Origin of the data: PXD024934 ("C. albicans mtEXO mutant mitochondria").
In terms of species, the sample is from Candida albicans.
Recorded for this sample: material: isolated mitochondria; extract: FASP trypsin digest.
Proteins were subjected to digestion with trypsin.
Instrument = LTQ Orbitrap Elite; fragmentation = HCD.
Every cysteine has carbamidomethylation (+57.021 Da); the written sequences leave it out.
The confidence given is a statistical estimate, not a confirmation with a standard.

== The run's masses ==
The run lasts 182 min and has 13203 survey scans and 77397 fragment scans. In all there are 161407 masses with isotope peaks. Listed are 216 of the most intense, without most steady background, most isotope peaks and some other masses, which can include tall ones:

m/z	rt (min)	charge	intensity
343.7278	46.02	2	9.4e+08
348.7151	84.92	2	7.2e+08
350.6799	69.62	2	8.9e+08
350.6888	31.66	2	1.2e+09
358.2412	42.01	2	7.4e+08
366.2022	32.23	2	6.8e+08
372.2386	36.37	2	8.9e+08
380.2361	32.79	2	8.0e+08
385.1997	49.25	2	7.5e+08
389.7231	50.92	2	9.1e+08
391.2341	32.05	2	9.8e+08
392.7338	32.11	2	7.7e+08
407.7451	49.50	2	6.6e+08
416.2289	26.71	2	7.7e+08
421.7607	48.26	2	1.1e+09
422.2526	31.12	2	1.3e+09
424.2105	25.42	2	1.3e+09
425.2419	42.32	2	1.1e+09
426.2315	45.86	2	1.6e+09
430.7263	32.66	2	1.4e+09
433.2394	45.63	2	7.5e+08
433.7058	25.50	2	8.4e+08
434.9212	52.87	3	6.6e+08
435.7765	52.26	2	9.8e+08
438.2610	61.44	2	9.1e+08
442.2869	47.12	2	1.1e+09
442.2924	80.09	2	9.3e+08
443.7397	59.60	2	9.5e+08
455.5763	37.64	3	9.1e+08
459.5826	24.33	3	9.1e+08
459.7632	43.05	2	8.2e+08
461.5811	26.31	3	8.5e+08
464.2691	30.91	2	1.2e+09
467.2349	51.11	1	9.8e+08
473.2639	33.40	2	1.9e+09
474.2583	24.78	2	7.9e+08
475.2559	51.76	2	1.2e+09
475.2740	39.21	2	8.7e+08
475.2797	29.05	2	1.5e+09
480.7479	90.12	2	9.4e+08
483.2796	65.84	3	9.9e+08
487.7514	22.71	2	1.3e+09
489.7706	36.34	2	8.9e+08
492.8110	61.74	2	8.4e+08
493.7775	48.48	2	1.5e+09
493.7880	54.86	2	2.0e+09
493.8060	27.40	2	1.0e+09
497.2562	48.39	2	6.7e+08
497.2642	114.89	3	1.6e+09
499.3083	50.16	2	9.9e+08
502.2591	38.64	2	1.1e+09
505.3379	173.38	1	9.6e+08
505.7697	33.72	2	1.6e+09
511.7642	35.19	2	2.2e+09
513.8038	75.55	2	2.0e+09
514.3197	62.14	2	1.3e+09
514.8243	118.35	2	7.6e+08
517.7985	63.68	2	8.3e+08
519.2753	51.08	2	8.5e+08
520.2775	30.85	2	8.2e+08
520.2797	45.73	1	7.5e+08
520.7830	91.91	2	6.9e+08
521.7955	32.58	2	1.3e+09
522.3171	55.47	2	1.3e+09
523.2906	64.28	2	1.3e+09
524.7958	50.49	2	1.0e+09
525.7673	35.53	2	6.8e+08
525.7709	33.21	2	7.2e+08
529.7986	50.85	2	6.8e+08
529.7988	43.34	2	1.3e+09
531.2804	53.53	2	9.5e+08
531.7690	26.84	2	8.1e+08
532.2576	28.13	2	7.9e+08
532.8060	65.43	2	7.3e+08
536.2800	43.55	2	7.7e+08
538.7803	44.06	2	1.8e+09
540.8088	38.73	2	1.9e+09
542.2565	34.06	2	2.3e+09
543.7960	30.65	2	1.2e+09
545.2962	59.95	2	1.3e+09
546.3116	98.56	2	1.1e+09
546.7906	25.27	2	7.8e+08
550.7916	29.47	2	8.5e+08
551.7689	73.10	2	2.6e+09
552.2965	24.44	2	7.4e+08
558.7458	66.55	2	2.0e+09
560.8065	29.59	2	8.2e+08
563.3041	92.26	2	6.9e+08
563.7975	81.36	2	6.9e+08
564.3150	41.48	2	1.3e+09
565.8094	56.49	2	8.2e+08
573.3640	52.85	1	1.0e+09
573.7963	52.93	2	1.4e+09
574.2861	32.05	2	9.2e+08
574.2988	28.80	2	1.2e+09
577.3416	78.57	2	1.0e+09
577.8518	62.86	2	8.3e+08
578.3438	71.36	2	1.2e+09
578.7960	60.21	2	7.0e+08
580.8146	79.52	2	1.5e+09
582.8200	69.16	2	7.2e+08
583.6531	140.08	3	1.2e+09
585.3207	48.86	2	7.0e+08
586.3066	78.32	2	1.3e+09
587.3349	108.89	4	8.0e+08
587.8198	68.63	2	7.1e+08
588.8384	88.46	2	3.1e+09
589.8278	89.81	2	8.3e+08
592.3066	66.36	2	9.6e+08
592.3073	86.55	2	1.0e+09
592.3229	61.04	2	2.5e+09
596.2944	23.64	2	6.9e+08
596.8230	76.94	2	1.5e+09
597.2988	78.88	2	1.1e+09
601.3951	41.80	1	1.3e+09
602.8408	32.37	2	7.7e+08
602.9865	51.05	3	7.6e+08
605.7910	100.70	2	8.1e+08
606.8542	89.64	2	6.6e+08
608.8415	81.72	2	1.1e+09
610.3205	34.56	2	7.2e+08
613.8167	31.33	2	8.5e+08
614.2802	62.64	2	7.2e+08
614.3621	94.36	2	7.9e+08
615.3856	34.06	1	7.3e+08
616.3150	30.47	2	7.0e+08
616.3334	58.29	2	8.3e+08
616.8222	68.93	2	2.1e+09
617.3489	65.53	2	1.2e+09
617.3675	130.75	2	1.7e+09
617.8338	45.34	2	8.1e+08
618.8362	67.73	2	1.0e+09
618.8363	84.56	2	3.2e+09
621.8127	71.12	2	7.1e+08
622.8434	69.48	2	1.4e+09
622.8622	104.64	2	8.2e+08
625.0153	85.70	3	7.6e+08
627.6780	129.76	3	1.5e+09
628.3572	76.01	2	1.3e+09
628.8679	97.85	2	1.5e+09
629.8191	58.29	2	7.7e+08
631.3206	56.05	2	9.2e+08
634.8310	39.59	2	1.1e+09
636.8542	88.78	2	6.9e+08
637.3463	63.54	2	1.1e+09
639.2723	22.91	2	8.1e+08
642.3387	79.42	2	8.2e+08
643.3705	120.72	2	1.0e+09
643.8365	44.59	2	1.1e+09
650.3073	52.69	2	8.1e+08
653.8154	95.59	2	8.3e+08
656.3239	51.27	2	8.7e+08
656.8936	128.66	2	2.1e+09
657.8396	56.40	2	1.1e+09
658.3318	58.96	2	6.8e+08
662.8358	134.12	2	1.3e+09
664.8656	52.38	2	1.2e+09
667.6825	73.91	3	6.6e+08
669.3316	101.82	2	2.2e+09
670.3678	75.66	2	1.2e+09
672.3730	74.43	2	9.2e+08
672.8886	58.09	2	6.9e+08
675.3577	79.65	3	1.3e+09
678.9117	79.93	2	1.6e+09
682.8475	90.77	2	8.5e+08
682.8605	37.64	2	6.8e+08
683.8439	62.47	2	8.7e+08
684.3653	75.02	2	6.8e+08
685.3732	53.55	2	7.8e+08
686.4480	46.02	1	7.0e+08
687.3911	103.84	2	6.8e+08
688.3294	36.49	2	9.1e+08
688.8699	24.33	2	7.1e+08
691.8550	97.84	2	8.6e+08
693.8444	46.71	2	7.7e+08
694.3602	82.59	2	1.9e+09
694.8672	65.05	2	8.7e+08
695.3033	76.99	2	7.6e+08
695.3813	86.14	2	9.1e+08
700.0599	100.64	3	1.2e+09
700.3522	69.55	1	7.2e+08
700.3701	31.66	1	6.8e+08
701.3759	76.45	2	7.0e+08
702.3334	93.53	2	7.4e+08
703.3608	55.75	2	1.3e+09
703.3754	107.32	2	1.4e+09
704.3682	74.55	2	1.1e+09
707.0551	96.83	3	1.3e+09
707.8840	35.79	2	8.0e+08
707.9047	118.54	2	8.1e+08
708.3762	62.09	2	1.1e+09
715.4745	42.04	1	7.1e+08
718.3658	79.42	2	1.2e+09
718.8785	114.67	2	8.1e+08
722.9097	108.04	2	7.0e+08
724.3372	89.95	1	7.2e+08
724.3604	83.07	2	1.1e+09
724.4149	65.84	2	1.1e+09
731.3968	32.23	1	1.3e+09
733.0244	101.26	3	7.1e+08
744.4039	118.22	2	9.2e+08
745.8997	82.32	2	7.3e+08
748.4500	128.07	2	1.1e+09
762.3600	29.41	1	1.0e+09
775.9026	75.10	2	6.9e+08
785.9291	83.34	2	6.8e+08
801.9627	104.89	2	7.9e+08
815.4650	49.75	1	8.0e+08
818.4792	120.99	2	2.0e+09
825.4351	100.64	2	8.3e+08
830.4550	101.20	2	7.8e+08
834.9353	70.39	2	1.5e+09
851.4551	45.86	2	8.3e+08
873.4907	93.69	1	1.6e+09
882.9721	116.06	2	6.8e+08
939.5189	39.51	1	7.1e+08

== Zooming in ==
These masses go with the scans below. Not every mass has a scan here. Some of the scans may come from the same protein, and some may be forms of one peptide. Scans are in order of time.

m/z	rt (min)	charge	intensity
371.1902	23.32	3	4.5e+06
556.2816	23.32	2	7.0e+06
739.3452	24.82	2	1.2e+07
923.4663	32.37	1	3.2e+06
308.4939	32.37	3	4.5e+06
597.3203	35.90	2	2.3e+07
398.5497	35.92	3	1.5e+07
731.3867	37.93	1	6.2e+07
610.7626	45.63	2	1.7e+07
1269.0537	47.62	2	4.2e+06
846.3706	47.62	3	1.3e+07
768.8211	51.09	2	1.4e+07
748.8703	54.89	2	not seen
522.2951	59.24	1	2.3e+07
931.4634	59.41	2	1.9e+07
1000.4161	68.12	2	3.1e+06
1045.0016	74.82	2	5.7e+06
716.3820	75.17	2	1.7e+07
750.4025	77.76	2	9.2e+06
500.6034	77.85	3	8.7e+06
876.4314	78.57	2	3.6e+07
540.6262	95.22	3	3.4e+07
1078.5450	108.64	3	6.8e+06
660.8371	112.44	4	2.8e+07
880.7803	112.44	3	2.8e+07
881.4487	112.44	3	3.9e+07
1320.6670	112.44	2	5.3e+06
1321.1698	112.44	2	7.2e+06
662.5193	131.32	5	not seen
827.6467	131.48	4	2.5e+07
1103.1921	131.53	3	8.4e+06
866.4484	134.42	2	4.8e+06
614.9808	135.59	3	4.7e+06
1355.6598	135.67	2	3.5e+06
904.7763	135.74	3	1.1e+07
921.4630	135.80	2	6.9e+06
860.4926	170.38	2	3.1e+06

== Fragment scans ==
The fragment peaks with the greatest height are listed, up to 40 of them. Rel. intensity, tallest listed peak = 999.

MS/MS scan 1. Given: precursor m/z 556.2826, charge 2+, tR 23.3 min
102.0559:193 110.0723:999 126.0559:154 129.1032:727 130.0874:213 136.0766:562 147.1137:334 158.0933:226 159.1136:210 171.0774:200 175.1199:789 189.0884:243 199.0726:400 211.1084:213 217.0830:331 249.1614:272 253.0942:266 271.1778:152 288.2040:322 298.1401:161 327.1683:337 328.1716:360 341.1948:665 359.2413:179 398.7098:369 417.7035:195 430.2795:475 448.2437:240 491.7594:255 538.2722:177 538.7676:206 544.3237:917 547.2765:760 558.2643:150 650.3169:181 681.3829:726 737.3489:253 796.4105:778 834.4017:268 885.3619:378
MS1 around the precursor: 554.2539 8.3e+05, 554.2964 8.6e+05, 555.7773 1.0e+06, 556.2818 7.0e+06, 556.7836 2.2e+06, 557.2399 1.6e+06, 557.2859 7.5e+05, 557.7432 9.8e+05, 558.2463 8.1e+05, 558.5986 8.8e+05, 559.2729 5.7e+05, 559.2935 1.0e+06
Leading candidate: ESVDHNAALR
P(correct): 99%
Other contenders: -
Protein: Cdc73p (CDC73, A0A1D8PCW7)
Ions assigned: 175.1199 is y1; 288.2040 is y2; 359.2413 is y3; 430.2795 is y4; 544.3237 is y5; 681.3829 is y6; 341.1948 is y6^2; 796.4105 is y7; 398.7098 is y7^2; 448.2437 is y8^2; 491.7594 is y9^2; 217.0830 is b2; 158.0933 is y1-NH3; 271.1778 is y2-NH3; 199.0726 is b2-H2O; 298.1401 is b3-H2O; 102.0559 is a1; 189.0884 is a2; 547.2765 is prec-H2O^2; 253.0942 is DH internal; 110.0723 is Imm-H

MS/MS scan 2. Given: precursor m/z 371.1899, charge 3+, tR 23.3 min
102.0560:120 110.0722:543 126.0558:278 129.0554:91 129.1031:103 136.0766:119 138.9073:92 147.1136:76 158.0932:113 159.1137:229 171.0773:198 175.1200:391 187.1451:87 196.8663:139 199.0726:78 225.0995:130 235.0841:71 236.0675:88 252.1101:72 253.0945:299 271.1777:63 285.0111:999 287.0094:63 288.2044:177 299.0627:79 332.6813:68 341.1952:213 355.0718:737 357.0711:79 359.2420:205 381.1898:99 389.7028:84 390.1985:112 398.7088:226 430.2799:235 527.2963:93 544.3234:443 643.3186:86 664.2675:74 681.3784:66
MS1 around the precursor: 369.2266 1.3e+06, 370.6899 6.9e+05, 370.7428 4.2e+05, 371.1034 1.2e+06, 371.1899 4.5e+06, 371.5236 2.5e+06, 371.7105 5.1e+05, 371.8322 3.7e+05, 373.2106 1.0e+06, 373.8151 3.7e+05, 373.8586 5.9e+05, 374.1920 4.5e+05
Same neutral mass as scan 1, in a different charge state and at about the same time. Shared peaks include scan 1's y1, y2, y3, y4, y5, y6, y6^2 and y7^2.
Leading candidate: ESVDHNAALR
P(correct): 99%
Other contenders: -
Protein: Cdc73p (CDC73, A0A1D8PCW7)
Ions assigned: 175.1200 is y1; 288.2044 is y2; 359.2420 is y3; 430.2799 is y4; 544.3234 is y5; 681.3784 is y6; 341.1952 is y6^2; 398.7088 is y7^2; 158.0932 is y1-NH3; 271.1777 is y2-NH3; 527.2963 is y5-NH3; 332.6813 is y6-NH3^2; 389.7028 is y7-H2O^2; 390.1985 is y7-NH3^2; 199.0726 is b2-H2O; 664.2675 is b6-H2O; 102.0560 is a1; 225.0995 is DH-CO internal; 252.1101 is HN internal; 253.0945 is DH internal; 110.0722 is Imm-H

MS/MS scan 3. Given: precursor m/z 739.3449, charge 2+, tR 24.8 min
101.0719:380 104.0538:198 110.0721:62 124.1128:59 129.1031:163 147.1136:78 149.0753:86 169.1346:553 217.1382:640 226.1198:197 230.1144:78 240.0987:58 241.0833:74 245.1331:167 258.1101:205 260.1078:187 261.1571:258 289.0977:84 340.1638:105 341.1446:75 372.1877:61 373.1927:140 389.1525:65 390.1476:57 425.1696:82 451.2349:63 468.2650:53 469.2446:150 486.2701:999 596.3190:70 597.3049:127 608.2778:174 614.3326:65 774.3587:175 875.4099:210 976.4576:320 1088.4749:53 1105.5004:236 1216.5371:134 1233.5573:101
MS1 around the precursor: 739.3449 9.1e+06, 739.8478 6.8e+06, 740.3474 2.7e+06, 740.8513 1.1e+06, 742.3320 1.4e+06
Leading candidate: IMQETTCQPQNK
P(correct): 99%
Other contenders: -
Protein: Mannan endo-1,6-alpha-mannosidase DFG5 (DFG5, Q5ACZ2)
Ions assigned: 147.1136 is y1; 261.1571 is y2; 486.2701 is y4; 614.3326 is y5; 774.3587 is y6; 875.4099 is y7; 976.4576 is y8; 1105.5004 is y9; 1233.5573 is y10; 245.1331 is b2; 373.1927 is b3; 129.1031 is y1-H2O; 372.1877 is y3-NH3; 469.2446 is y4-NH3; 597.3049 is y5-NH3; 1088.4749 is y9-NH3; 1216.5371 is y10-NH3; 608.2778 is y10-H2O^2; 217.1382 is a2; 226.1198 is QP internal; 230.1144 is QE-CO internal; 240.0987 is QE-H2O internal; 258.1101 is QE internal; 260.1078 is MQ internal; 289.0977 is CQ internal; 340.1638 is PQN internal; 389.1525 is MQE internal; 390.1476 is TCQ internal; 101.0719 is Imm-Q; 104.0538 is Imm-M

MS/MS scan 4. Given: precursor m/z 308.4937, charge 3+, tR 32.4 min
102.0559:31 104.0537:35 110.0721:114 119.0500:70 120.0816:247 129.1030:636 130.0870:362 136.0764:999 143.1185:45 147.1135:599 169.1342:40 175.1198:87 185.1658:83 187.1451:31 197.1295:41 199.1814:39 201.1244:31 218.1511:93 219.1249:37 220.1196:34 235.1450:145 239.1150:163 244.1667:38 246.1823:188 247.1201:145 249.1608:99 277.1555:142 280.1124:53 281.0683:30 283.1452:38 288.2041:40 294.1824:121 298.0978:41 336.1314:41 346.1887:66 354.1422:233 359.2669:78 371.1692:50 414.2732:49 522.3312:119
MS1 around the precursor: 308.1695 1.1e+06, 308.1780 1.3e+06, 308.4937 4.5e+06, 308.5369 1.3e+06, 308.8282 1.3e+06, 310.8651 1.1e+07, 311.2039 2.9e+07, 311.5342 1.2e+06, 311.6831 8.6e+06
Leading candidate: THDIYFK
P(correct): 90%
Other contenders: -
Protein: Sphingosine N-acyltransferase (LAG1, Q5A879)
Ions assigned: 147.1135 is y1; 294.1824 is y2; 239.1150 is b2; 354.1422 is b3; 129.1030 is y1-H2O; 130.0870 is y1-NH3; 277.1555 is y2-NH3; 336.1314 is b3-H2O; 110.0721 is Imm-H; 120.0816 is Imm-F; 136.0764 is Imm-Y

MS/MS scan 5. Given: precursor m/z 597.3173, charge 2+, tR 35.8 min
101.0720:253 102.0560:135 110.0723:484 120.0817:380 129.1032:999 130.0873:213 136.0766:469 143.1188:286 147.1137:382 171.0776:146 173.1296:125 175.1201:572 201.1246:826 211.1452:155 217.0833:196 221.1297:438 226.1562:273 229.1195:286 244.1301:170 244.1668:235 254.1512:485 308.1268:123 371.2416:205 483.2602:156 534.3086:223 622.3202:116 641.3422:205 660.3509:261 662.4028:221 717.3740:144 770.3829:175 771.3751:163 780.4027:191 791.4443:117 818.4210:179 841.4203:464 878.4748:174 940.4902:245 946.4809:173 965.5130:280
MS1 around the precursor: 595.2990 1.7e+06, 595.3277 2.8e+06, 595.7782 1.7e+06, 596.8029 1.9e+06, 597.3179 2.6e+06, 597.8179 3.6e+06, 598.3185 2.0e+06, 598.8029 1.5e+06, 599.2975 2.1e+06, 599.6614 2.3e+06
Leading candidate: DLSSEKYPVR
P(correct): 95%
Other contenders: -
Protein: Golgi to ER traffic protein 2 (GET2, P0CB63)
Ions assigned: 175.1201 is y1; 371.2416 is y3; 534.3086 is y4; 662.4028 is y5; 791.4443 is y6; 878.4748 is y7; 965.5130 is y8; 483.2602 is y8^2; 229.1195 is b2; 201.1246 is a2; 102.0560 is Imm-E; 136.0766 is Imm-Y

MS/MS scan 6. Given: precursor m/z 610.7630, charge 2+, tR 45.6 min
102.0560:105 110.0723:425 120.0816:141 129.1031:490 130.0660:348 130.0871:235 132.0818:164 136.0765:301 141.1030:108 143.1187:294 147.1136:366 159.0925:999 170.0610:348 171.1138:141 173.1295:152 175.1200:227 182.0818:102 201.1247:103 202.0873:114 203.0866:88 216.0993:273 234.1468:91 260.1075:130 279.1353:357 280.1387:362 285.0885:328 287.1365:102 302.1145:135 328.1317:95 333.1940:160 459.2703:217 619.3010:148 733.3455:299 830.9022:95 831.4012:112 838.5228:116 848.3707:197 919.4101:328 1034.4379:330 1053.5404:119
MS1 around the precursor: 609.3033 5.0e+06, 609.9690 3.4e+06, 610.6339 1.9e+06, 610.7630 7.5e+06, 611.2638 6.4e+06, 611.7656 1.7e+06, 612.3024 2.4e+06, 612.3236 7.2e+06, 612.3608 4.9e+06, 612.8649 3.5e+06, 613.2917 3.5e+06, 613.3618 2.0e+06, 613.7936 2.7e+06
Leading candidate: WDADNCGGGLR
P(correct): 99%
Other contenders: -
Protein: Mannan endo-1,6-alpha-mannosidase DFG5 (DFG5, Q5ACZ2)
Ions assigned: 175.1200 is y1; 459.2703 is y5; 619.3010 is y6; 733.3455 is y7; 848.3707 is y8; 919.4101 is y9; 1034.4379 is y10; 302.1145 is b2; 159.0925 is Imm-W

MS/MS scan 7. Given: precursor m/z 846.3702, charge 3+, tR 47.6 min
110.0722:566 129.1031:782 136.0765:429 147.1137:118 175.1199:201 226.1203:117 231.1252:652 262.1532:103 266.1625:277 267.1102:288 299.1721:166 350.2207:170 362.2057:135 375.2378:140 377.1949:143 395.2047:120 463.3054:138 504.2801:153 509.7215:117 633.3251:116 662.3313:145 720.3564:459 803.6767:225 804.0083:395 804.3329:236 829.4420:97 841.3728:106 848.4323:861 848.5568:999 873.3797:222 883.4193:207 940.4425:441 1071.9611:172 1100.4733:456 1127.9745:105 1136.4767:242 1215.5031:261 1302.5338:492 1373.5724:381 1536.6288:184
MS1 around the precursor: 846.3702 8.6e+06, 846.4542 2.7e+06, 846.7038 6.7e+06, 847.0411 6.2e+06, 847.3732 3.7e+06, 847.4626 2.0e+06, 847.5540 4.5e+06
Leading candidate: KHEYEADKYASDCGYSEELSR
P(correct): 99%
Other contenders: -
Protein: CAAX prenyl protease (STE24, A0A1D8PL01)
Ions assigned: 175.1199 is y1; 262.1532 is y2; 375.2378 is y3; 504.2801 is y4; 633.3251 is y5; 720.3564 is y6; 883.4193 is y7; 940.4425 is y8; 1100.4733 is y9; 1215.5031 is y10; 1302.5338 is y11; 1373.5724 is y12; 1536.6288 is y13; 1071.9611 is y18^2; 1136.4767 is y19^2; 803.6767 is y20^3; 266.1625 is b2; 395.2047 is b3; 873.3797 is b7; 1127.9745 is y19-NH3^2; 377.1949 is b3-H2O; 267.1102 is HE internal; 110.0722 is Imm-H; 136.0765 is Imm-Y; 804.0083 is y20^3 iso1

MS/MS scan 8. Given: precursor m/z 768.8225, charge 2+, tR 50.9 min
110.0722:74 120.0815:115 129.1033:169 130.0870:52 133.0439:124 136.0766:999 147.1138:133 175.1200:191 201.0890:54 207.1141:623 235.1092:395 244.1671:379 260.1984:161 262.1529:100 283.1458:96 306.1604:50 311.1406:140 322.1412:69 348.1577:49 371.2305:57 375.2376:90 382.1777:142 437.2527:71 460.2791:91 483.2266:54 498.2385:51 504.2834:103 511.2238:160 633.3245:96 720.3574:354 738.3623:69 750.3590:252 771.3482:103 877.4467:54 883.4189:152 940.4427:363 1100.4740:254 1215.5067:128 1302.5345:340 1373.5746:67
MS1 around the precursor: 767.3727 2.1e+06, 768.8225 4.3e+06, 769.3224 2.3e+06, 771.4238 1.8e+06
Compared with scan 7, the neutral mass is about 1000.46 Da lighter. The peaks in common include scan 7's y5, y6, y7, y8, y9, y10, y11 and y12.
Leading candidate: YASDCGYSEELSR
P(correct): 99%
Other contenders: -
Protein: CAAX prenyl protease (STE24, A0A1D8PL01)
Ions assigned: 175.1200 is y1; 262.1529 is y2; 375.2376 is y3; 504.2834 is y4; 633.3245 is y5; 720.3574 is y6; 883.4189 is y7; 940.4427 is y8; 1100.4740 is y9; 1215.5067 is y10; 1302.5345 is y11; 1373.5746 is y12; 235.1092 is b2; 322.1412 is b3; 207.1141 is a2; 133.0439 is Imm-C(cam); 136.0766 is Imm-Y

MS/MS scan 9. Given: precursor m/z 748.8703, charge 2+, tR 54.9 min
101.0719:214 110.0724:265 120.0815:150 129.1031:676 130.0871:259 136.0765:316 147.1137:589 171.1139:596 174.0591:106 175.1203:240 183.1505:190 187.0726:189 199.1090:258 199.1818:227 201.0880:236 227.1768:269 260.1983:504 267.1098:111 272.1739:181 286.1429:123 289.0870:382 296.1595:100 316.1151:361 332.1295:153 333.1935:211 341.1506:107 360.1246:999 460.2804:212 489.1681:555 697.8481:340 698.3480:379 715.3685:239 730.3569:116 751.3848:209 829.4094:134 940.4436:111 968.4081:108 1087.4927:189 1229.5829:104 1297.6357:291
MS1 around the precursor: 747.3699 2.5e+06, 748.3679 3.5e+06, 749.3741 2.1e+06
Leading candidate: TPPIGEDAPQDIDK as its M+1 isotope
P(correct): 85%
Other contenders: -
Protein: Golgi to ER traffic protein 2 (GET2, P0CB63)
Ions assigned: 147.1137 is y1; 715.3685 is y6; 1087.4927 is y10; 1297.6357 is y12; 697.8481 is y13^2; 199.1090 is b2; 296.1595 is b3; 129.1031 is y1-H2O; 130.0871 is y1-NH3; 171.1139 is a2; 316.1151 is EDA internal; 341.1506 is PQD internal; 101.0719 is Imm-Q; 698.3480 is y13^2 iso1

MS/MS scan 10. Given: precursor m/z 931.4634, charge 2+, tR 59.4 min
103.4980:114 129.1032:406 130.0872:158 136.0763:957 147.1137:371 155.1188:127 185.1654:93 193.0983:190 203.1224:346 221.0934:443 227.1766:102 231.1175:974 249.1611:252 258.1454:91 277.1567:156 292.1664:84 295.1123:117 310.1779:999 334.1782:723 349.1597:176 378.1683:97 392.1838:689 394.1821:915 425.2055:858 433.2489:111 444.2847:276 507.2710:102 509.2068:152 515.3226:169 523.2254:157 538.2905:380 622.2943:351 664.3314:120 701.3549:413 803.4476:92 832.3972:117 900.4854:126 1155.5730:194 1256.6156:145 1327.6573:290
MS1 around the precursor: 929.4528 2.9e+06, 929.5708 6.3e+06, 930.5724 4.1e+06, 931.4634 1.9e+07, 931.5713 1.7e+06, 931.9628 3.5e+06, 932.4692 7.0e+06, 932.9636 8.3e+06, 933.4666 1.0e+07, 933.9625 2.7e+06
Leading candidate: YRQELLEYNTYNQK
P(correct): 60%
Other contenders: SSYSTRQVGAANTLDYK as its M+1 isotope, probability 15%
The evidence is split between these peptides.
Protein: Golgi to ER traffic protein 2 (GET2, P0CB63), if the peptide is right
Ions assigned, taking the likeliest candidate: 147.1137 is y1; 803.4476 is b6; 129.1032 is y1-H2O; 130.0872 is y1-NH3; 258.1454 is y2-NH3; 136.0763 is Imm-Y

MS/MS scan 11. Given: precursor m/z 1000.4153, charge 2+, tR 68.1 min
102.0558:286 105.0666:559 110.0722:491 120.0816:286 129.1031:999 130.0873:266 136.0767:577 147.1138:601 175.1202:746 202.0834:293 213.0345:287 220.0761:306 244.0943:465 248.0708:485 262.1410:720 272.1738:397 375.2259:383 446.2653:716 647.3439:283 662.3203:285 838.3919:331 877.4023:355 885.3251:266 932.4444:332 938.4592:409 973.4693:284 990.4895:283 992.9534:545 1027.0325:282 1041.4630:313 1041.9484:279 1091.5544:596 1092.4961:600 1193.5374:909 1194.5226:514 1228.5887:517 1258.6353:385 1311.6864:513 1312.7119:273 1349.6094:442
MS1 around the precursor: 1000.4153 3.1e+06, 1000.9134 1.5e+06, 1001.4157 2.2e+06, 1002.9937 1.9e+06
Leading candidate: SCSGGSDGVTCGENWAIDK
P(correct): 99%
Other contenders: -
Protein: Mannan endo-1,6-alpha-mannosidase DFG5 (DFG5, Q5ACZ2)
Ions assigned: 147.1138 is y1; 262.1410 is y2; 375.2259 is y3; 446.2653 is y4; 932.4444 is y8; 1092.4961 is y9; 1193.5374 is y10; 1349.6094 is y12; 248.0708 is b2; 129.1031 is y1-H2O; 130.0873 is y1-NH3; 220.0761 is a2; 202.0834 is SGG internal; 102.0558 is Imm-E

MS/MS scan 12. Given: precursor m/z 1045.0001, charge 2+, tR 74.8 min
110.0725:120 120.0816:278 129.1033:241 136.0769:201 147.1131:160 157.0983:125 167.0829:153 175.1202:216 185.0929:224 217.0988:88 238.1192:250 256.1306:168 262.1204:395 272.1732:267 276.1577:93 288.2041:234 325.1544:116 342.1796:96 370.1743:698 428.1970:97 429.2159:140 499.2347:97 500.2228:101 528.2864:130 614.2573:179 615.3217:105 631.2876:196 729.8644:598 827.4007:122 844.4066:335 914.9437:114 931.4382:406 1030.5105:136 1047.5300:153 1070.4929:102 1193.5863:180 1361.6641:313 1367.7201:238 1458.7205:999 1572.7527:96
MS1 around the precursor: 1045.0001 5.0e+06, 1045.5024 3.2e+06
Leading candidate: FNPSANPPAYVSPDENIEK
P(correct): 99%
Other contenders: -
Protein: DNA-directed RNA polymerase subunit (RPB7, Q5A8Y7)
Ions assigned: 147.1131 is y1; 276.1577 is y2; 844.4066 is y7; 931.4382 is y8; 1030.5105 is y9; 1193.5863 is y10; 1361.6641 is y12; 1458.7205 is y13; 729.8644 is y13^2; 1572.7527 is y14; 262.1204 is b2; 631.2876 is b6; 129.1033 is y1-H2O; 428.1970 is b4-H2O; 499.2347 is b5-H2O; 500.2228 is b5-NH3; 614.2573 is b6-NH3; 157.0983 is PS-CO internal; 167.0829 is PS-H2O internal; 185.0929 is PS internal; 238.1192 is PSA-H2O internal; 256.1306 is PSA internal; 370.1743 is NPSA internal; 429.2159 is PPAY internal; 528.2864 is PPAYV internal; 615.3217 is PPAYVS internal; 120.0816 is Imm-F; 136.0769 is Imm-Y

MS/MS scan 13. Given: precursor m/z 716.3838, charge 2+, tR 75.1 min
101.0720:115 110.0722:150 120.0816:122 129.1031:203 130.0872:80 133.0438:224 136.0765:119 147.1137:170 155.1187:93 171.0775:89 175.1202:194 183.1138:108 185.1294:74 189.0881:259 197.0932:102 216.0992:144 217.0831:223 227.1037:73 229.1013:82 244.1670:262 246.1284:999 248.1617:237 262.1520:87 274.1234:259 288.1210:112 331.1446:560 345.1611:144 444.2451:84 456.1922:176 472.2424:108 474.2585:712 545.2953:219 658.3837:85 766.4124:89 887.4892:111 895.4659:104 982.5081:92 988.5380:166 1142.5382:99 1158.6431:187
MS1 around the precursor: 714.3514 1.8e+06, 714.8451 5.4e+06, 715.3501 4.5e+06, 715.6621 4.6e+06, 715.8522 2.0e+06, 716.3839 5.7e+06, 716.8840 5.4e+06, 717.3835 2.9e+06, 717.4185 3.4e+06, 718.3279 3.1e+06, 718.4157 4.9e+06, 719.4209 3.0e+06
Leading candidate: CLGLTTQLAPETK
P(correct): 99%
Other contenders: -
Protein: Mannan endo-1,6-alpha-mannosidase DFG5 (DFG5, Q5ACZ2)
Ions assigned: 147.1137 is y1; 248.1617 is y2; 474.2585 is y4; 545.2953 is y5; 658.3837 is y6; 887.4892 is y8; 444.2451 is y8^2; 988.5380 is y9; 1158.6431 is y11; 274.1234 is b2; 331.1446 is b3; 129.1031 is y1-H2O; 130.0872 is y1-NH3; 133.0438 is a1; 246.1284 is a2; 185.1294 is LA internal; 227.1037 is PE internal; 101.0720 is Imm-Q

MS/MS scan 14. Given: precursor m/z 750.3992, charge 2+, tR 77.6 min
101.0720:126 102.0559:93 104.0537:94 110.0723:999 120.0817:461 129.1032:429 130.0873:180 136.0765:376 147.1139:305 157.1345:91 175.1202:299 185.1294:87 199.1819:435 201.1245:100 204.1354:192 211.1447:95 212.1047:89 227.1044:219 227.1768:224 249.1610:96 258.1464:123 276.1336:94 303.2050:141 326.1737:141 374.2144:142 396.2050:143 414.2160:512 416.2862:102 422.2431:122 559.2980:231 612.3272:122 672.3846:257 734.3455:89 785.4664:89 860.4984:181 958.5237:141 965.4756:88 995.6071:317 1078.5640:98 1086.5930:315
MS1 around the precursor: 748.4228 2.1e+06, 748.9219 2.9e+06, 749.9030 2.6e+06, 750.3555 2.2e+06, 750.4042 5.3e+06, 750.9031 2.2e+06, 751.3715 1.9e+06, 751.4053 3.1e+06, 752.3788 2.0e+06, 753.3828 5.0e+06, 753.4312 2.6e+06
Leading candidate: YIHPEPEVLFQK
P(correct): 99%
Other contenders: -
Protein: Cdc73p (CDC73, A0A1D8PCW7)
Ions assigned: 147.1139 is y1; 422.2431 is y3; 860.4984 is y7; 1086.5930 is y9; 612.3272 is y10^2; 414.2160 is b3; 965.4756 is b8; 1078.5640 is b9; 129.1032 is y1-H2O; 130.0873 is y1-NH3; 258.1464 is y2-NH3; 396.2050 is b3-H2O; 249.1610 is a2; 227.1044 is PE internal; 276.1336 is FQ internal; 326.1737 is PEV internal; 101.0720 is Imm-Q; 102.0559 is Imm-E; 110.0723 is Imm-H; 120.0817 is Imm-F; 136.0765 is Imm-Y

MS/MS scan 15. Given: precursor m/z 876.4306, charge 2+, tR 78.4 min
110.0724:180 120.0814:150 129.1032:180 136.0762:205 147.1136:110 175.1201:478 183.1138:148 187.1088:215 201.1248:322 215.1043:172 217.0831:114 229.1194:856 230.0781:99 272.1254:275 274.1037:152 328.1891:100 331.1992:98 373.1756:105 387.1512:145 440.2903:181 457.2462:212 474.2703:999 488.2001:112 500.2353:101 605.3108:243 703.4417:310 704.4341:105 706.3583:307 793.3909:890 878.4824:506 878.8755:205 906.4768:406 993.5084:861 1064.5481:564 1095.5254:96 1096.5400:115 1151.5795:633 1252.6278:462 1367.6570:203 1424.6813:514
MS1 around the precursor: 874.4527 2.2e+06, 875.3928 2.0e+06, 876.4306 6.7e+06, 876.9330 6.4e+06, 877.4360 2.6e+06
Leading candidate: IDVGDTSASLSTMPTTR
P(correct): 99%
Other contenders: -
Protein: Sphingosine N-acyltransferase (LAG1, Q5A879)
Ions assigned: 175.1201 is y1; 474.2703 is y4; 605.3108 is y5; 706.3583 is y6; 793.3909 is y7; 906.4768 is y8; 993.5084 is y9; 1064.5481 is y10; 1151.5795 is y11; 1252.6278 is y12; 1367.6570 is y13; 1424.6813 is y14; 229.1194 is b2; 328.1891 is b3; 500.2353 is b5; 457.2462 is y4-NH3; 201.1248 is a2; 187.1088 is DV-CO internal; 215.1043 is DV internal; 217.0831 is DT internal; 272.1254 is DVG internal; 274.1037 is GDT internal; 373.1756 is VGDT internal; 387.1512 is DVGD internal

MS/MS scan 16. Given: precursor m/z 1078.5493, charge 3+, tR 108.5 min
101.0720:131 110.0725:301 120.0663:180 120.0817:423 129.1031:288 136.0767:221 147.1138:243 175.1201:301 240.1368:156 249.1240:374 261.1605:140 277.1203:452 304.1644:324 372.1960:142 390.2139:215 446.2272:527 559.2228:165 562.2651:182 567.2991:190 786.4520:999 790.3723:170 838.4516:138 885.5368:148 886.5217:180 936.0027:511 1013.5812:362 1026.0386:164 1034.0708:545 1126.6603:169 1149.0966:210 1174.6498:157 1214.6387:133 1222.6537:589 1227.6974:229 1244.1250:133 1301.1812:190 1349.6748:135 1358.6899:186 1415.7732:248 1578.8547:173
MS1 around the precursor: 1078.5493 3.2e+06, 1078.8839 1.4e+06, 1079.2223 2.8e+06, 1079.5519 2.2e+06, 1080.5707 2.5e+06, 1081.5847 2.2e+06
Leading candidate: EFLEDGVFTEPVPGNRPNGGLVIVNHPSDK
P(correct): 60%
Other contenders: -
Protein: Cdc73p (CDC73, A0A1D8PCW7), if the peptide is right
Ions assigned: 147.1138 is y1; 446.2272 is y4; 936.0027 is y18^2; 1034.0708 is y20^2; 1149.0966 is y22^2; 1222.6537 is y23^2; 277.1203 is b2; 790.3723 is b7; 129.1031 is y1-H2O; 1349.6748 is y26-NH3^2; 372.1960 is b3-H2O; 249.1240 is a2; 261.1605 is FL internal; 110.0725 is Imm-H; 120.0817 is Imm-F
Probably mixed in: EFGNEYSTTIQVPSQVLSR, charge 2, m/z 1078.04; its peaks: 175.1201 is y1; 786.4520 is y7; 1013.5812 is y9; 1126.6603 is y10; 1578.8547 is y14

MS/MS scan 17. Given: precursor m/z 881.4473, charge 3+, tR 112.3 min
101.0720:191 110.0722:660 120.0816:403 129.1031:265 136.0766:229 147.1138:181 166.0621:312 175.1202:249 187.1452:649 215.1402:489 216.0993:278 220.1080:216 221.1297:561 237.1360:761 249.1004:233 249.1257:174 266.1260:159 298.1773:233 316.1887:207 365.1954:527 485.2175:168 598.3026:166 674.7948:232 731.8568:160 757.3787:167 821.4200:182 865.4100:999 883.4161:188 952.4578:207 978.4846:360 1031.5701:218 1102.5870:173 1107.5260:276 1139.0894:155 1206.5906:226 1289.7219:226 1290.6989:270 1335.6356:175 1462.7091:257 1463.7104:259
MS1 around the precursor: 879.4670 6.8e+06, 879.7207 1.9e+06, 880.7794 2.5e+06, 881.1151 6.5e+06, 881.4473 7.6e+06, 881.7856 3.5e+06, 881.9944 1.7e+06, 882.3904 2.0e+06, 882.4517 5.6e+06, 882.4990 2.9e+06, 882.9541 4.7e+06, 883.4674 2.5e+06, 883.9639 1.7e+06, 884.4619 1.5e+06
Leading candidate: VHQVLEDMIIPSYHIPGTDQYGK as its M+2 isotope
P(correct): 90%
Other contenders: -
Protein: Sphingosine N-acyltransferase (LAG1, Q5A879)
Ions assigned: 147.1138 is y1; 865.4100 is y8; 1462.7091 is y13; 731.8568 is y13^2; 237.1360 is b2; 365.1954 is b3; 821.4200 is b7; 952.4578 is b8; 129.1031 is y1-H2O; 298.1773 is IPS internal; 485.2175 is PSYH internal; 598.3026 is PSYHI internal; 101.0720 is Imm-Q; 110.0722 is Imm-H; 136.0766 is Imm-Y; 1463.7104 is y13 iso1

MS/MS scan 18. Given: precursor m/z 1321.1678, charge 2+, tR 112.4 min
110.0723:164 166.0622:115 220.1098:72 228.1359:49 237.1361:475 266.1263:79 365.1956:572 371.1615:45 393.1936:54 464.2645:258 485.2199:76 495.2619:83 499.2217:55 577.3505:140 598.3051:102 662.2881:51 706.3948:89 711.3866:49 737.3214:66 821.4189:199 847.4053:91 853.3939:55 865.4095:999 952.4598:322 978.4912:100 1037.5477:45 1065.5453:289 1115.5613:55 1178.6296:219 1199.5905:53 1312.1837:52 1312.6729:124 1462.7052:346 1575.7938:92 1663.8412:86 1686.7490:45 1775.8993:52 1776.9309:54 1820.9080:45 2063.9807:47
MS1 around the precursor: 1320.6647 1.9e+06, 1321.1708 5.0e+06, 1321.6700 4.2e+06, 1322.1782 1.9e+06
Leading candidate: VHQVLEDMIIPSYHIPGTDQYGK as its M+1 isotope
P(correct): 99%
Other contenders: -
Protein: Sphingosine N-acyltransferase (LAG1, Q5A879)
Ions assigned: 495.2619 is y4; 865.4095 is y8; 978.4912 is y9; 1115.5613 is y10; 1462.7052 is y13; 1575.7938 is y14; 2063.9807 is y18; 237.1361 is b2; 365.1956 is b3; 464.2645 is b4; 577.3505 is b5; 706.3948 is b6; 821.4189 is b7; 952.4598 is b8; 1065.5453 is b9; 1178.6296 is b10; 847.4053 is y8-H2O; 1037.5477 is a9; 228.1359 is QV internal; 266.1263 is HQ internal; 371.1615 is PGTD internal; 485.2199 is PSYH internal; 499.2217 is PGTDQ internal; 598.3051 is PSYHI internal; 110.0723 is Imm-H

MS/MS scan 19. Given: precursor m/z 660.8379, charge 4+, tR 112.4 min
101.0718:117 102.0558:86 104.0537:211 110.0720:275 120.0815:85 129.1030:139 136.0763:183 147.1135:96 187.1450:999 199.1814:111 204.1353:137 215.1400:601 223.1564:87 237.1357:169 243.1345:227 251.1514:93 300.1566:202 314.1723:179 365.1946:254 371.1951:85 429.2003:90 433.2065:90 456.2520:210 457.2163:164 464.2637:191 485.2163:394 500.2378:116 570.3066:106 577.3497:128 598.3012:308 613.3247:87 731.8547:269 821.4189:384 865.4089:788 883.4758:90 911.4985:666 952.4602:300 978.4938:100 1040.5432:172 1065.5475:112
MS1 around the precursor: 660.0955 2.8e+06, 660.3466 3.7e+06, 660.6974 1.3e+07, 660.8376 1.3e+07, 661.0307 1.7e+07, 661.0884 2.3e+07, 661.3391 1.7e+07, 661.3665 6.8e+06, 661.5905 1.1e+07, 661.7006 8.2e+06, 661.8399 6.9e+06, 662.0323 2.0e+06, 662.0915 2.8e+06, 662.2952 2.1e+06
Leading candidate: VHQVLEDMIIPSYHIPGTDQYGK
P(correct): 99%
Other contenders: -
Protein: Sphingosine N-acyltransferase (LAG1, Q5A879)
Ions assigned: 147.1135 is y1; 204.1353 is y2; 865.4089 is y8; 433.2065 is y8^2; 978.4938 is y9; 731.8547 is y13^2; 237.1357 is b2; 365.1946 is b3; 464.2637 is b4; 577.3497 is b5; 821.4189 is b7; 952.4602 is b8; 1065.5475 is b9; 129.1030 is y1-H2O; 215.1400 is LE-CO internal; 223.1564 is HI-CO internal; 243.1345 is LE internal; 251.1514 is HI internal; 485.2163 is PSYH internal; 598.3012 is PSYHI internal; 101.0718 is Imm-Q; 102.0558 is Imm-E; 104.0537 is Imm-M; 110.0720 is Imm-H; 136.0763 is Imm-Y

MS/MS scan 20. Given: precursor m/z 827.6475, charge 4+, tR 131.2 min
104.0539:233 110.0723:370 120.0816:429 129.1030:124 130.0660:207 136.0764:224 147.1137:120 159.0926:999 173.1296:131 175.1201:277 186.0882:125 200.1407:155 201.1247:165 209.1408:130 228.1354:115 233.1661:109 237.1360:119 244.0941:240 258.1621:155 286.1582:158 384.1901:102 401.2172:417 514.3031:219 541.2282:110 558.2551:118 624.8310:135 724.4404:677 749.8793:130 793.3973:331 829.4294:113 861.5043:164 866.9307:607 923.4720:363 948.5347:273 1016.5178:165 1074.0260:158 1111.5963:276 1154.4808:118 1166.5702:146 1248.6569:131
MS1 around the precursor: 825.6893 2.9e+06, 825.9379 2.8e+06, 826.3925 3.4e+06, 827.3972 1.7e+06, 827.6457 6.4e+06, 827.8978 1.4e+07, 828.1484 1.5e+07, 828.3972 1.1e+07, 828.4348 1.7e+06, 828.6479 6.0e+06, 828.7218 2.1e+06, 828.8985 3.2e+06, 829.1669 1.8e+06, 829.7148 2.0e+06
Leading candidate: LSNENLSSMNADWLFSSYHYSHPILPER
P(correct): 99%
Other contenders: -
Protein: CAAX prenyl protease (STE24, A0A1D8PL01)
Ions assigned: 175.1201 is y1; 401.2172 is y3; 514.3031 is y4; 724.4404 is y6; 861.5043 is y7; 948.5347 is y8; 1111.5963 is y9; 1248.6569 is y10; 624.8310 is y10^2; 749.8793 is y12^2; 793.3973 is y13^2; 866.9307 is y14^2; 923.4720 is y15^2; 1016.5178 is y16^2; 1074.0260 is y17^2; 1166.5702 is y19^2; 201.1247 is b2; 558.2551 is b5; 384.1901 is y3-NH3; 541.2282 is b5-NH3; 173.1296 is a2; 186.0882 is NA internal; 200.1407 is NL-CO internal; 228.1354 is NL internal; 244.0941 is NE internal; 104.0539 is Imm-M; 110.0723 is Imm-H; 120.0816 is Imm-F; 136.0764 is Imm-Y; 159.0926 is Imm-W

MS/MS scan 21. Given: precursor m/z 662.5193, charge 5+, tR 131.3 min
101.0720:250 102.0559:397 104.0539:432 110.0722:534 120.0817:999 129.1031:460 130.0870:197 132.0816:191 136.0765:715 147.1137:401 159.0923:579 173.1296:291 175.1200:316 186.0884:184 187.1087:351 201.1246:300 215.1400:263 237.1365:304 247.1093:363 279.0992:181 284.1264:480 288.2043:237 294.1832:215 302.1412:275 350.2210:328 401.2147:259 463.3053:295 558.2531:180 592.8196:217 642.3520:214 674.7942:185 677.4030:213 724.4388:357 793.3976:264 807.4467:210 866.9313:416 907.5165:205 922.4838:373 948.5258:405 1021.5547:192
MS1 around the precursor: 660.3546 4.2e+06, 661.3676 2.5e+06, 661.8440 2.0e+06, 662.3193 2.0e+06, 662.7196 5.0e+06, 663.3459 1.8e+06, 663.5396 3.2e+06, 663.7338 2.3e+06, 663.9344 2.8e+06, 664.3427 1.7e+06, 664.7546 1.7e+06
Leading candidate: LSNENLSSMNADWLFSSYHYSHPILPER as its M+1 isotope
P(correct): 85%
Other contenders: -
Protein: CAAX prenyl protease (STE24, A0A1D8PL01)
Ions assigned: 175.1200 is y1; 401.2147 is y3; 724.4388 is y6; 948.5258 is y8; 793.3976 is y13^2; 866.9313 is y14^2; 201.1246 is b2; 558.2531 is b5; 173.1296 is a2; 186.0884 is NA internal; 102.0559 is Imm-E; 104.0539 is Imm-M; 110.0722 is Imm-H; 120.0817 is Imm-F; 136.0765 is Imm-Y; 159.0923 is Imm-W

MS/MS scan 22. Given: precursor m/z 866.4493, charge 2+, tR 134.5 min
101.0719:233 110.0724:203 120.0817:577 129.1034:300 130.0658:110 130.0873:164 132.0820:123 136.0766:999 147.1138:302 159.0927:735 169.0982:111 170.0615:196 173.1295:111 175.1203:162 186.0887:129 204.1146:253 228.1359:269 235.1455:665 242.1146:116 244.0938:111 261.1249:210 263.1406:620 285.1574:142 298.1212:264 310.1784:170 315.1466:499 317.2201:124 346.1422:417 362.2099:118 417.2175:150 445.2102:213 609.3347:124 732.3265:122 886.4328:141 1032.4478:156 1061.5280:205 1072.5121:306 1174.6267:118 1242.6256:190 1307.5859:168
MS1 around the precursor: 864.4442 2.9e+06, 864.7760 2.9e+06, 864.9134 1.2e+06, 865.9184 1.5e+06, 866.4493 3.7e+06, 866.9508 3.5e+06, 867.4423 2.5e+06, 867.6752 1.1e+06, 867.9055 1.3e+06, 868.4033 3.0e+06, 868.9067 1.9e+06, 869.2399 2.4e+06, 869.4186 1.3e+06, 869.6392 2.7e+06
Leading candidate: YVVQGIWNYYEGLK
P(correct): 99%
Other contenders: -
Protein: Mannan endo-1,6-alpha-mannosidase DFG5 (DFG5, Q5ACZ2)
Ions assigned: 147.1138 is y1; 317.2201 is y3; 886.4328 is y7; 1072.5121 is y8; 1242.6256 is y10; 263.1406 is b2; 362.2099 is b3; 129.1034 is y1-H2O; 130.0873 is y1-NH3; 235.1455 is a2; 186.0887 is QG internal; 228.1359 is VQ internal; 285.1574 is VQG internal; 101.0719 is Imm-Q; 136.0766 is Imm-Y; 159.0927 is Imm-W

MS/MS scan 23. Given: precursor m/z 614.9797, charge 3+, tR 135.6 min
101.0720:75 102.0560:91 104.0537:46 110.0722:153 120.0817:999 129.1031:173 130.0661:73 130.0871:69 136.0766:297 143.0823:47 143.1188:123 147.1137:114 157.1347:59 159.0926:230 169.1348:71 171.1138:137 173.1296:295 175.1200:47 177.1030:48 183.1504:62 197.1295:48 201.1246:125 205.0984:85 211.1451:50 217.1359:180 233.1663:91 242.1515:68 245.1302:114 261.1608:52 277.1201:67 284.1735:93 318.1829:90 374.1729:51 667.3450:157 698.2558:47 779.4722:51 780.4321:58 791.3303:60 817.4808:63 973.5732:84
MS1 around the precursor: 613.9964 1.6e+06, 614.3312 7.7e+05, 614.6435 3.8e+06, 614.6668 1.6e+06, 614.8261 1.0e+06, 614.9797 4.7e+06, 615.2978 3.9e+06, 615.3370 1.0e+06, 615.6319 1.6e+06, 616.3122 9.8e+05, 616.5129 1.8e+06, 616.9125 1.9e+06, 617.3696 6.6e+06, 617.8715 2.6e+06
Leading candidate: TVGDFELNWITQQYK as its M+1 isotope
P(correct): 80%
Other contenders: -
Protein: Sphingosine N-acyltransferase (LAG1, Q5A879), if the peptide is right
Ions assigned: 147.1137 is y1; 667.3450 is y5; 780.4321 is y6; 201.1246 is b2; 129.1031 is y1-H2O; 130.0871 is y1-NH3; 173.1296 is a2; 277.1201 is FE internal; 101.0720 is Imm-Q; 102.0560 is Imm-E; 120.0817 is Imm-F; 136.0766 is Imm-Y; 159.0926 is Imm-W

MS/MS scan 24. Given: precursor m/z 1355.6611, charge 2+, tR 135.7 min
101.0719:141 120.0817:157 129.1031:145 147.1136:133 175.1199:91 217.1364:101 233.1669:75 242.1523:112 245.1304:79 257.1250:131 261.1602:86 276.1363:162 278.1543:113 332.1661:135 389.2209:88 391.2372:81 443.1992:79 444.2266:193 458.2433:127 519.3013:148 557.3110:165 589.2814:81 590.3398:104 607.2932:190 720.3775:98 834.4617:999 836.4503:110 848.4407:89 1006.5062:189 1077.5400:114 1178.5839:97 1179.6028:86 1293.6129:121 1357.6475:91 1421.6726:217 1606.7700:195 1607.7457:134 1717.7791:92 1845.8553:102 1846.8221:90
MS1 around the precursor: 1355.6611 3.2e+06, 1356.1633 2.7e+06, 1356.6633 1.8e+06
Leading candidate: IFQSMLQQQGQGADTAGDPFAQIMK
P(correct): 99%
Other contenders: -
Protein: Golgi to ER traffic protein 2 (GET2, P0CB63)
Ions assigned: 147.1136 is y1; 278.1543 is y2; 391.2372 is y3; 519.3013 is y4; 590.3398 is y5; 834.4617 is y7; 1006.5062 is y9; 1077.5400 is y10; 1178.5839 is y11; 1293.6129 is y12; 1421.6726 is y14; 1606.7700 is y16; 261.1602 is b2; 389.2209 is b3; 607.2932 is b5; 720.3775 is b6; 848.4407 is b7; 129.1031 is y1-H2O; 1717.7791 is y17-NH3; 1845.8553 is y18-NH3; 458.2433 is b4-H2O; 589.2814 is b5-H2O; 233.1669 is a2; 217.1364 is ML-CO internal; 242.1523 is LQ internal; 245.1304 is ML internal; 257.1250 is QQ internal; 276.1363 is FQ internal; 332.1661 is SML internal; 444.2266 is PFAQ internal; 557.3110 is PFAQI internal; 101.0719 is Imm-Q; 120.0817 is Imm-F

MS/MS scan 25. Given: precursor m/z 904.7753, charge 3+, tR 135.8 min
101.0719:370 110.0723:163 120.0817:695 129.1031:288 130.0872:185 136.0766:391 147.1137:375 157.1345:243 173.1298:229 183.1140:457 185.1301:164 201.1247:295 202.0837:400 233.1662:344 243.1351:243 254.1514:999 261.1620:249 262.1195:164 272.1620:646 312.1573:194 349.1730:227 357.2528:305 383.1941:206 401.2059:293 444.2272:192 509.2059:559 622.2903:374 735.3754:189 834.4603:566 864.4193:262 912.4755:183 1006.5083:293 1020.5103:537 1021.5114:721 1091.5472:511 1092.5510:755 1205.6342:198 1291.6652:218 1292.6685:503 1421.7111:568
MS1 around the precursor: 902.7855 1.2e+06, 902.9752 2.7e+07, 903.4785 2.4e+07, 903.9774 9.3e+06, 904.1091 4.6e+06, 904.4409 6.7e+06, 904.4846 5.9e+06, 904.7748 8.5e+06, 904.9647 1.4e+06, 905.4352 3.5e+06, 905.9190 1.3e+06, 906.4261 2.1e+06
Leading candidate: IFQSMLQQQGQGADTAGDPFAQIMK as its M+2 isotope
P(correct): 55%
Other contenders: -
Protein: Golgi to ER traffic protein 2 (GET2, P0CB63), if the peptide is right
Ions assigned: 147.1137 is y1; 834.4603 is y7; 1006.5083 is y9; 261.1620 is b2; 129.1031 is y1-H2O; 130.0872 is y1-NH3; 233.1662 is a2; 101.0719 is Imm-Q; 120.0817 is Imm-F

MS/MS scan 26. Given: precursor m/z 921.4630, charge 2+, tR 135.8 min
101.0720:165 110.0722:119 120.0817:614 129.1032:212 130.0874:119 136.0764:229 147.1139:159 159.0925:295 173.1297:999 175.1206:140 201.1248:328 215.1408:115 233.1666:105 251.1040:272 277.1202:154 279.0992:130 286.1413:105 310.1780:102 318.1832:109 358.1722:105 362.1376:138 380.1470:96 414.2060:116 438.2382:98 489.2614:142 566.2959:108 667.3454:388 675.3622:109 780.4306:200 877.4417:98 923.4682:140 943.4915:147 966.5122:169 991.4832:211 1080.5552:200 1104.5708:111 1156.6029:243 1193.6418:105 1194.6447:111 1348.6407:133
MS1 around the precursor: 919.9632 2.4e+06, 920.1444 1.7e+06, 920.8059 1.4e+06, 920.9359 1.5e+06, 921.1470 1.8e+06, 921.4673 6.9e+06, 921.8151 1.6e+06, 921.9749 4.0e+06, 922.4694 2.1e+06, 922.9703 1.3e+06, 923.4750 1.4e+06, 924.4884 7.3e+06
Leading candidate: TVGDFELNWITQQYK
P(correct): 99%
Other contenders: -
Protein: Sphingosine N-acyltransferase (LAG1, Q5A879)
Ions assigned: 147.1139 is y1; 310.1780 is y2; 438.2382 is y3; 566.2959 is y4; 667.3454 is y5; 780.4306 is y6; 966.5122 is y7; 1080.5552 is y8; 1193.6418 is y9; 201.1248 is b2; 129.1032 is y1-H2O; 130.0874 is y1-NH3; 173.1297 is a2; 215.1408 is IT internal; 277.1202 is FE internal; 358.1722 is TQQ internal; 101.0720 is Imm-Q; 120.0817 is Imm-F; 136.0764 is Imm-Y; 159.0925 is Imm-W; 1194.6447 is y9 iso1
Probably mixed in: DYTLDELNAMSVWQR, charge 2, m/z 920.93; its peaks: 175.1206 is y1; 279.0992 is b2; 380.1470 is b3; 489.2614 is y3; 675.3622 is y5; 877.4417 is y7; 991.4832 is y8; 1104.5708 is y9; 1348.6407 is y11

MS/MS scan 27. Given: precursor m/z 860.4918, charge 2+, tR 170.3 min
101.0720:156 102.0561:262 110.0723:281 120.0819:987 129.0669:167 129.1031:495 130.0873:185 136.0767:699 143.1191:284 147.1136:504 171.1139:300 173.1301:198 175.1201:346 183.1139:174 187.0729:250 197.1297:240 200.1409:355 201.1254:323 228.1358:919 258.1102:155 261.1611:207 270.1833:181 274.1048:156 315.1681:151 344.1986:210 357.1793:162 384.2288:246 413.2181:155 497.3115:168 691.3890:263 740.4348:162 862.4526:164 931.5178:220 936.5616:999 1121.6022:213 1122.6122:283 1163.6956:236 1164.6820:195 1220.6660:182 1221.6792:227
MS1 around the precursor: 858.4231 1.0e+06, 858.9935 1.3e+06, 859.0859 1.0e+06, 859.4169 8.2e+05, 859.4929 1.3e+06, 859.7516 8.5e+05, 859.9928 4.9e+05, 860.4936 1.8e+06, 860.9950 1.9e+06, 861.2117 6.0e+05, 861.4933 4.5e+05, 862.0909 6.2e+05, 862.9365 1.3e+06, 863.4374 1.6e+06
Leading candidate: VAGESLNIPVFSFLVK
P(correct): 90%
Other contenders: -
Protein: Cdc73p (CDC73, A0A1D8PCW7)
Ions assigned: 147.1136 is y1; 740.4348 is y6; 936.5616 is y8; 1163.6956 is y10; 171.1139 is b2; 228.1358 is b3; 357.1793 is b4; 129.1031 is y1-H2O; 130.0873 is y1-NH3; 143.1191 is a2; 200.1409 is a3; 101.0720 is AG-CO internal; 129.0669 is AG internal; 173.1301 is SL-CO internal; 183.1139 is SL-H2O internal; 187.0729 is GE internal; 197.1297 is PV internal; 201.1254 is SL internal; 258.1102 is AGE internal; 261.1611 is FL internal; 274.1048 is GES internal; 315.1681 is SLN internal; 344.1986 is PVF internal; 691.3890 is PVFSFL internal; 102.0561 is Imm-E; 120.0819 is Imm-F
Probably mixed in: GVINIVSGFGATAGAAIAK, charge 2, m/z 858.99; its peaks: 270.1833 is b3; 384.2288 is b4; 497.3115 is b5; 1121.6022 is y13; 1220.6660 is y14

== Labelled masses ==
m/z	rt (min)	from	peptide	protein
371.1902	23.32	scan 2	ESVDHNAALR	CDC73
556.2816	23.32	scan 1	ESVDHNAALR	CDC73
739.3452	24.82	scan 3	IMQETTCQPQNK	DFG5
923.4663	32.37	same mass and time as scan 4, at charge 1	THDIYFK	LAG1
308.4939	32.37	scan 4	THDIYFK	LAG1
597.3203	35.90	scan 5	DLSSEKYPVR	GET2
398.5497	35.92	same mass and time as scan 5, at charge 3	DLSSEKYPVR	GET2
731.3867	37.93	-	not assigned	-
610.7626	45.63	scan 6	WDADNCGGGLR	DFG5
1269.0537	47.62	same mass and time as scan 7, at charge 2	KHEYEADKYASDCGYSEELSR	STE24
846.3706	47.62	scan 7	KHEYEADKYASDCGYSEELSR	STE24
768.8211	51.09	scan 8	YASDCGYSEELSR	STE24
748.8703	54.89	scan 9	TPPIGEDAPQDIDK as its M+1 isotope	GET2
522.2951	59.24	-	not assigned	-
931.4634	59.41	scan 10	YRQELLEYNTYNQK (uncertain)	GET2, if the peptide is right
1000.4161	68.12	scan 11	SCSGGSDGVTCGENWAIDK	DFG5
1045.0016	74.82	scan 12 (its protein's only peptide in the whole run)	FNPSANPPAYVSPDENIEK	RPB7 (rests on one peptide)
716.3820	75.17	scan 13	CLGLTTQLAPETK	DFG5
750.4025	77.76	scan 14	YIHPEPEVLFQK	CDC73
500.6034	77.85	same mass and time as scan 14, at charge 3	YIHPEPEVLFQK	CDC73
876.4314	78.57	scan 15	IDVGDTSASLSTMPTTR	LAG1
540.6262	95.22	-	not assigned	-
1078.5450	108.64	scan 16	EFLEDGVFTEPVPGNRPNGGLVIVNHPSDK (uncertain)	CDC73, if the peptide is right
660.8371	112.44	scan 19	VHQVLEDMIIPSYHIPGTDQYGK	LAG1
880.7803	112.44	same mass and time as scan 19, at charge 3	VHQVLEDMIIPSYHIPGTDQYGK	LAG1
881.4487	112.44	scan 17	VHQVLEDMIIPSYHIPGTDQYGK as its M+2 isotope	LAG1
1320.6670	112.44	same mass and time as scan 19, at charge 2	VHQVLEDMIIPSYHIPGTDQYGK	LAG1
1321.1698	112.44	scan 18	VHQVLEDMIIPSYHIPGTDQYGK as its M+1 isotope	LAG1
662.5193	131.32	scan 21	LSNENLSSMNADWLFSSYHYSHPILPER as its M+1 isotope	STE24
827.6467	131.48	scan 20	LSNENLSSMNADWLFSSYHYSHPILPER	STE24
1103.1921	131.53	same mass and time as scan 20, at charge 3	LSNENLSSMNADWLFSSYHYSHPILPER	STE24
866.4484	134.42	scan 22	YVVQGIWNYYEGLK	DFG5
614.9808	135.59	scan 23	TVGDFELNWITQQYK as its M+1 isotope (uncertain)	LAG1, if the peptide is right
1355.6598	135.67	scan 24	IFQSMLQQQGQGADTAGDPFAQIMK	GET2
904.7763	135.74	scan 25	IFQSMLQQQGQGADTAGDPFAQIMK as its M+2 isotope (uncertain)	GET2, if the peptide is right
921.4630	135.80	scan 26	TVGDFELNWITQQYK	LAG1
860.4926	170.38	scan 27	VAGESLNIPVFSFLVK	CDC73

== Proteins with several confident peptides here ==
- Scans 1, 2, 14 and 27: 3 peptides of Cdc73p (CDC73, A0A1D8PCW7). These scans cover residues 86-101, 160-169 and 300-311 of its 370 residues. Scan 16 may belong here too.
- Scans 3, 6, 11, 13 and 22: 5 peptides of Mannan endo-1,6-alpha-mannosidase DFG5 (DFG5, Q5ACZ2). These scans cover residues 38-51, 159-169, 295-306, 321-333 and 350-368 of its 451 residues.
- Scans 4, 15, 17, 18, 19 and 26: 4 peptides of Sphingosine N-acyltransferase (LAG1, Q5A879). These scans cover residues 26-42, 105-127, 214-220 and 334-348 of its 412 residues. Scan 23 may belong here too.
- Scans 5, 9 and 24: 3 peptides of Golgi to ER traffic protein 2 (GET2, P0CB63). These scans cover residues 85-123 and 201-210 of its 298 residues. Scans 10 and 25 may belong here too.
- Scans 7, 8, 20 and 21: 3 peptides of CAAX prenyl protease (STE24, A0A1D8PL01). These scans cover residues 377-397 and 402-429 of its 445 residues.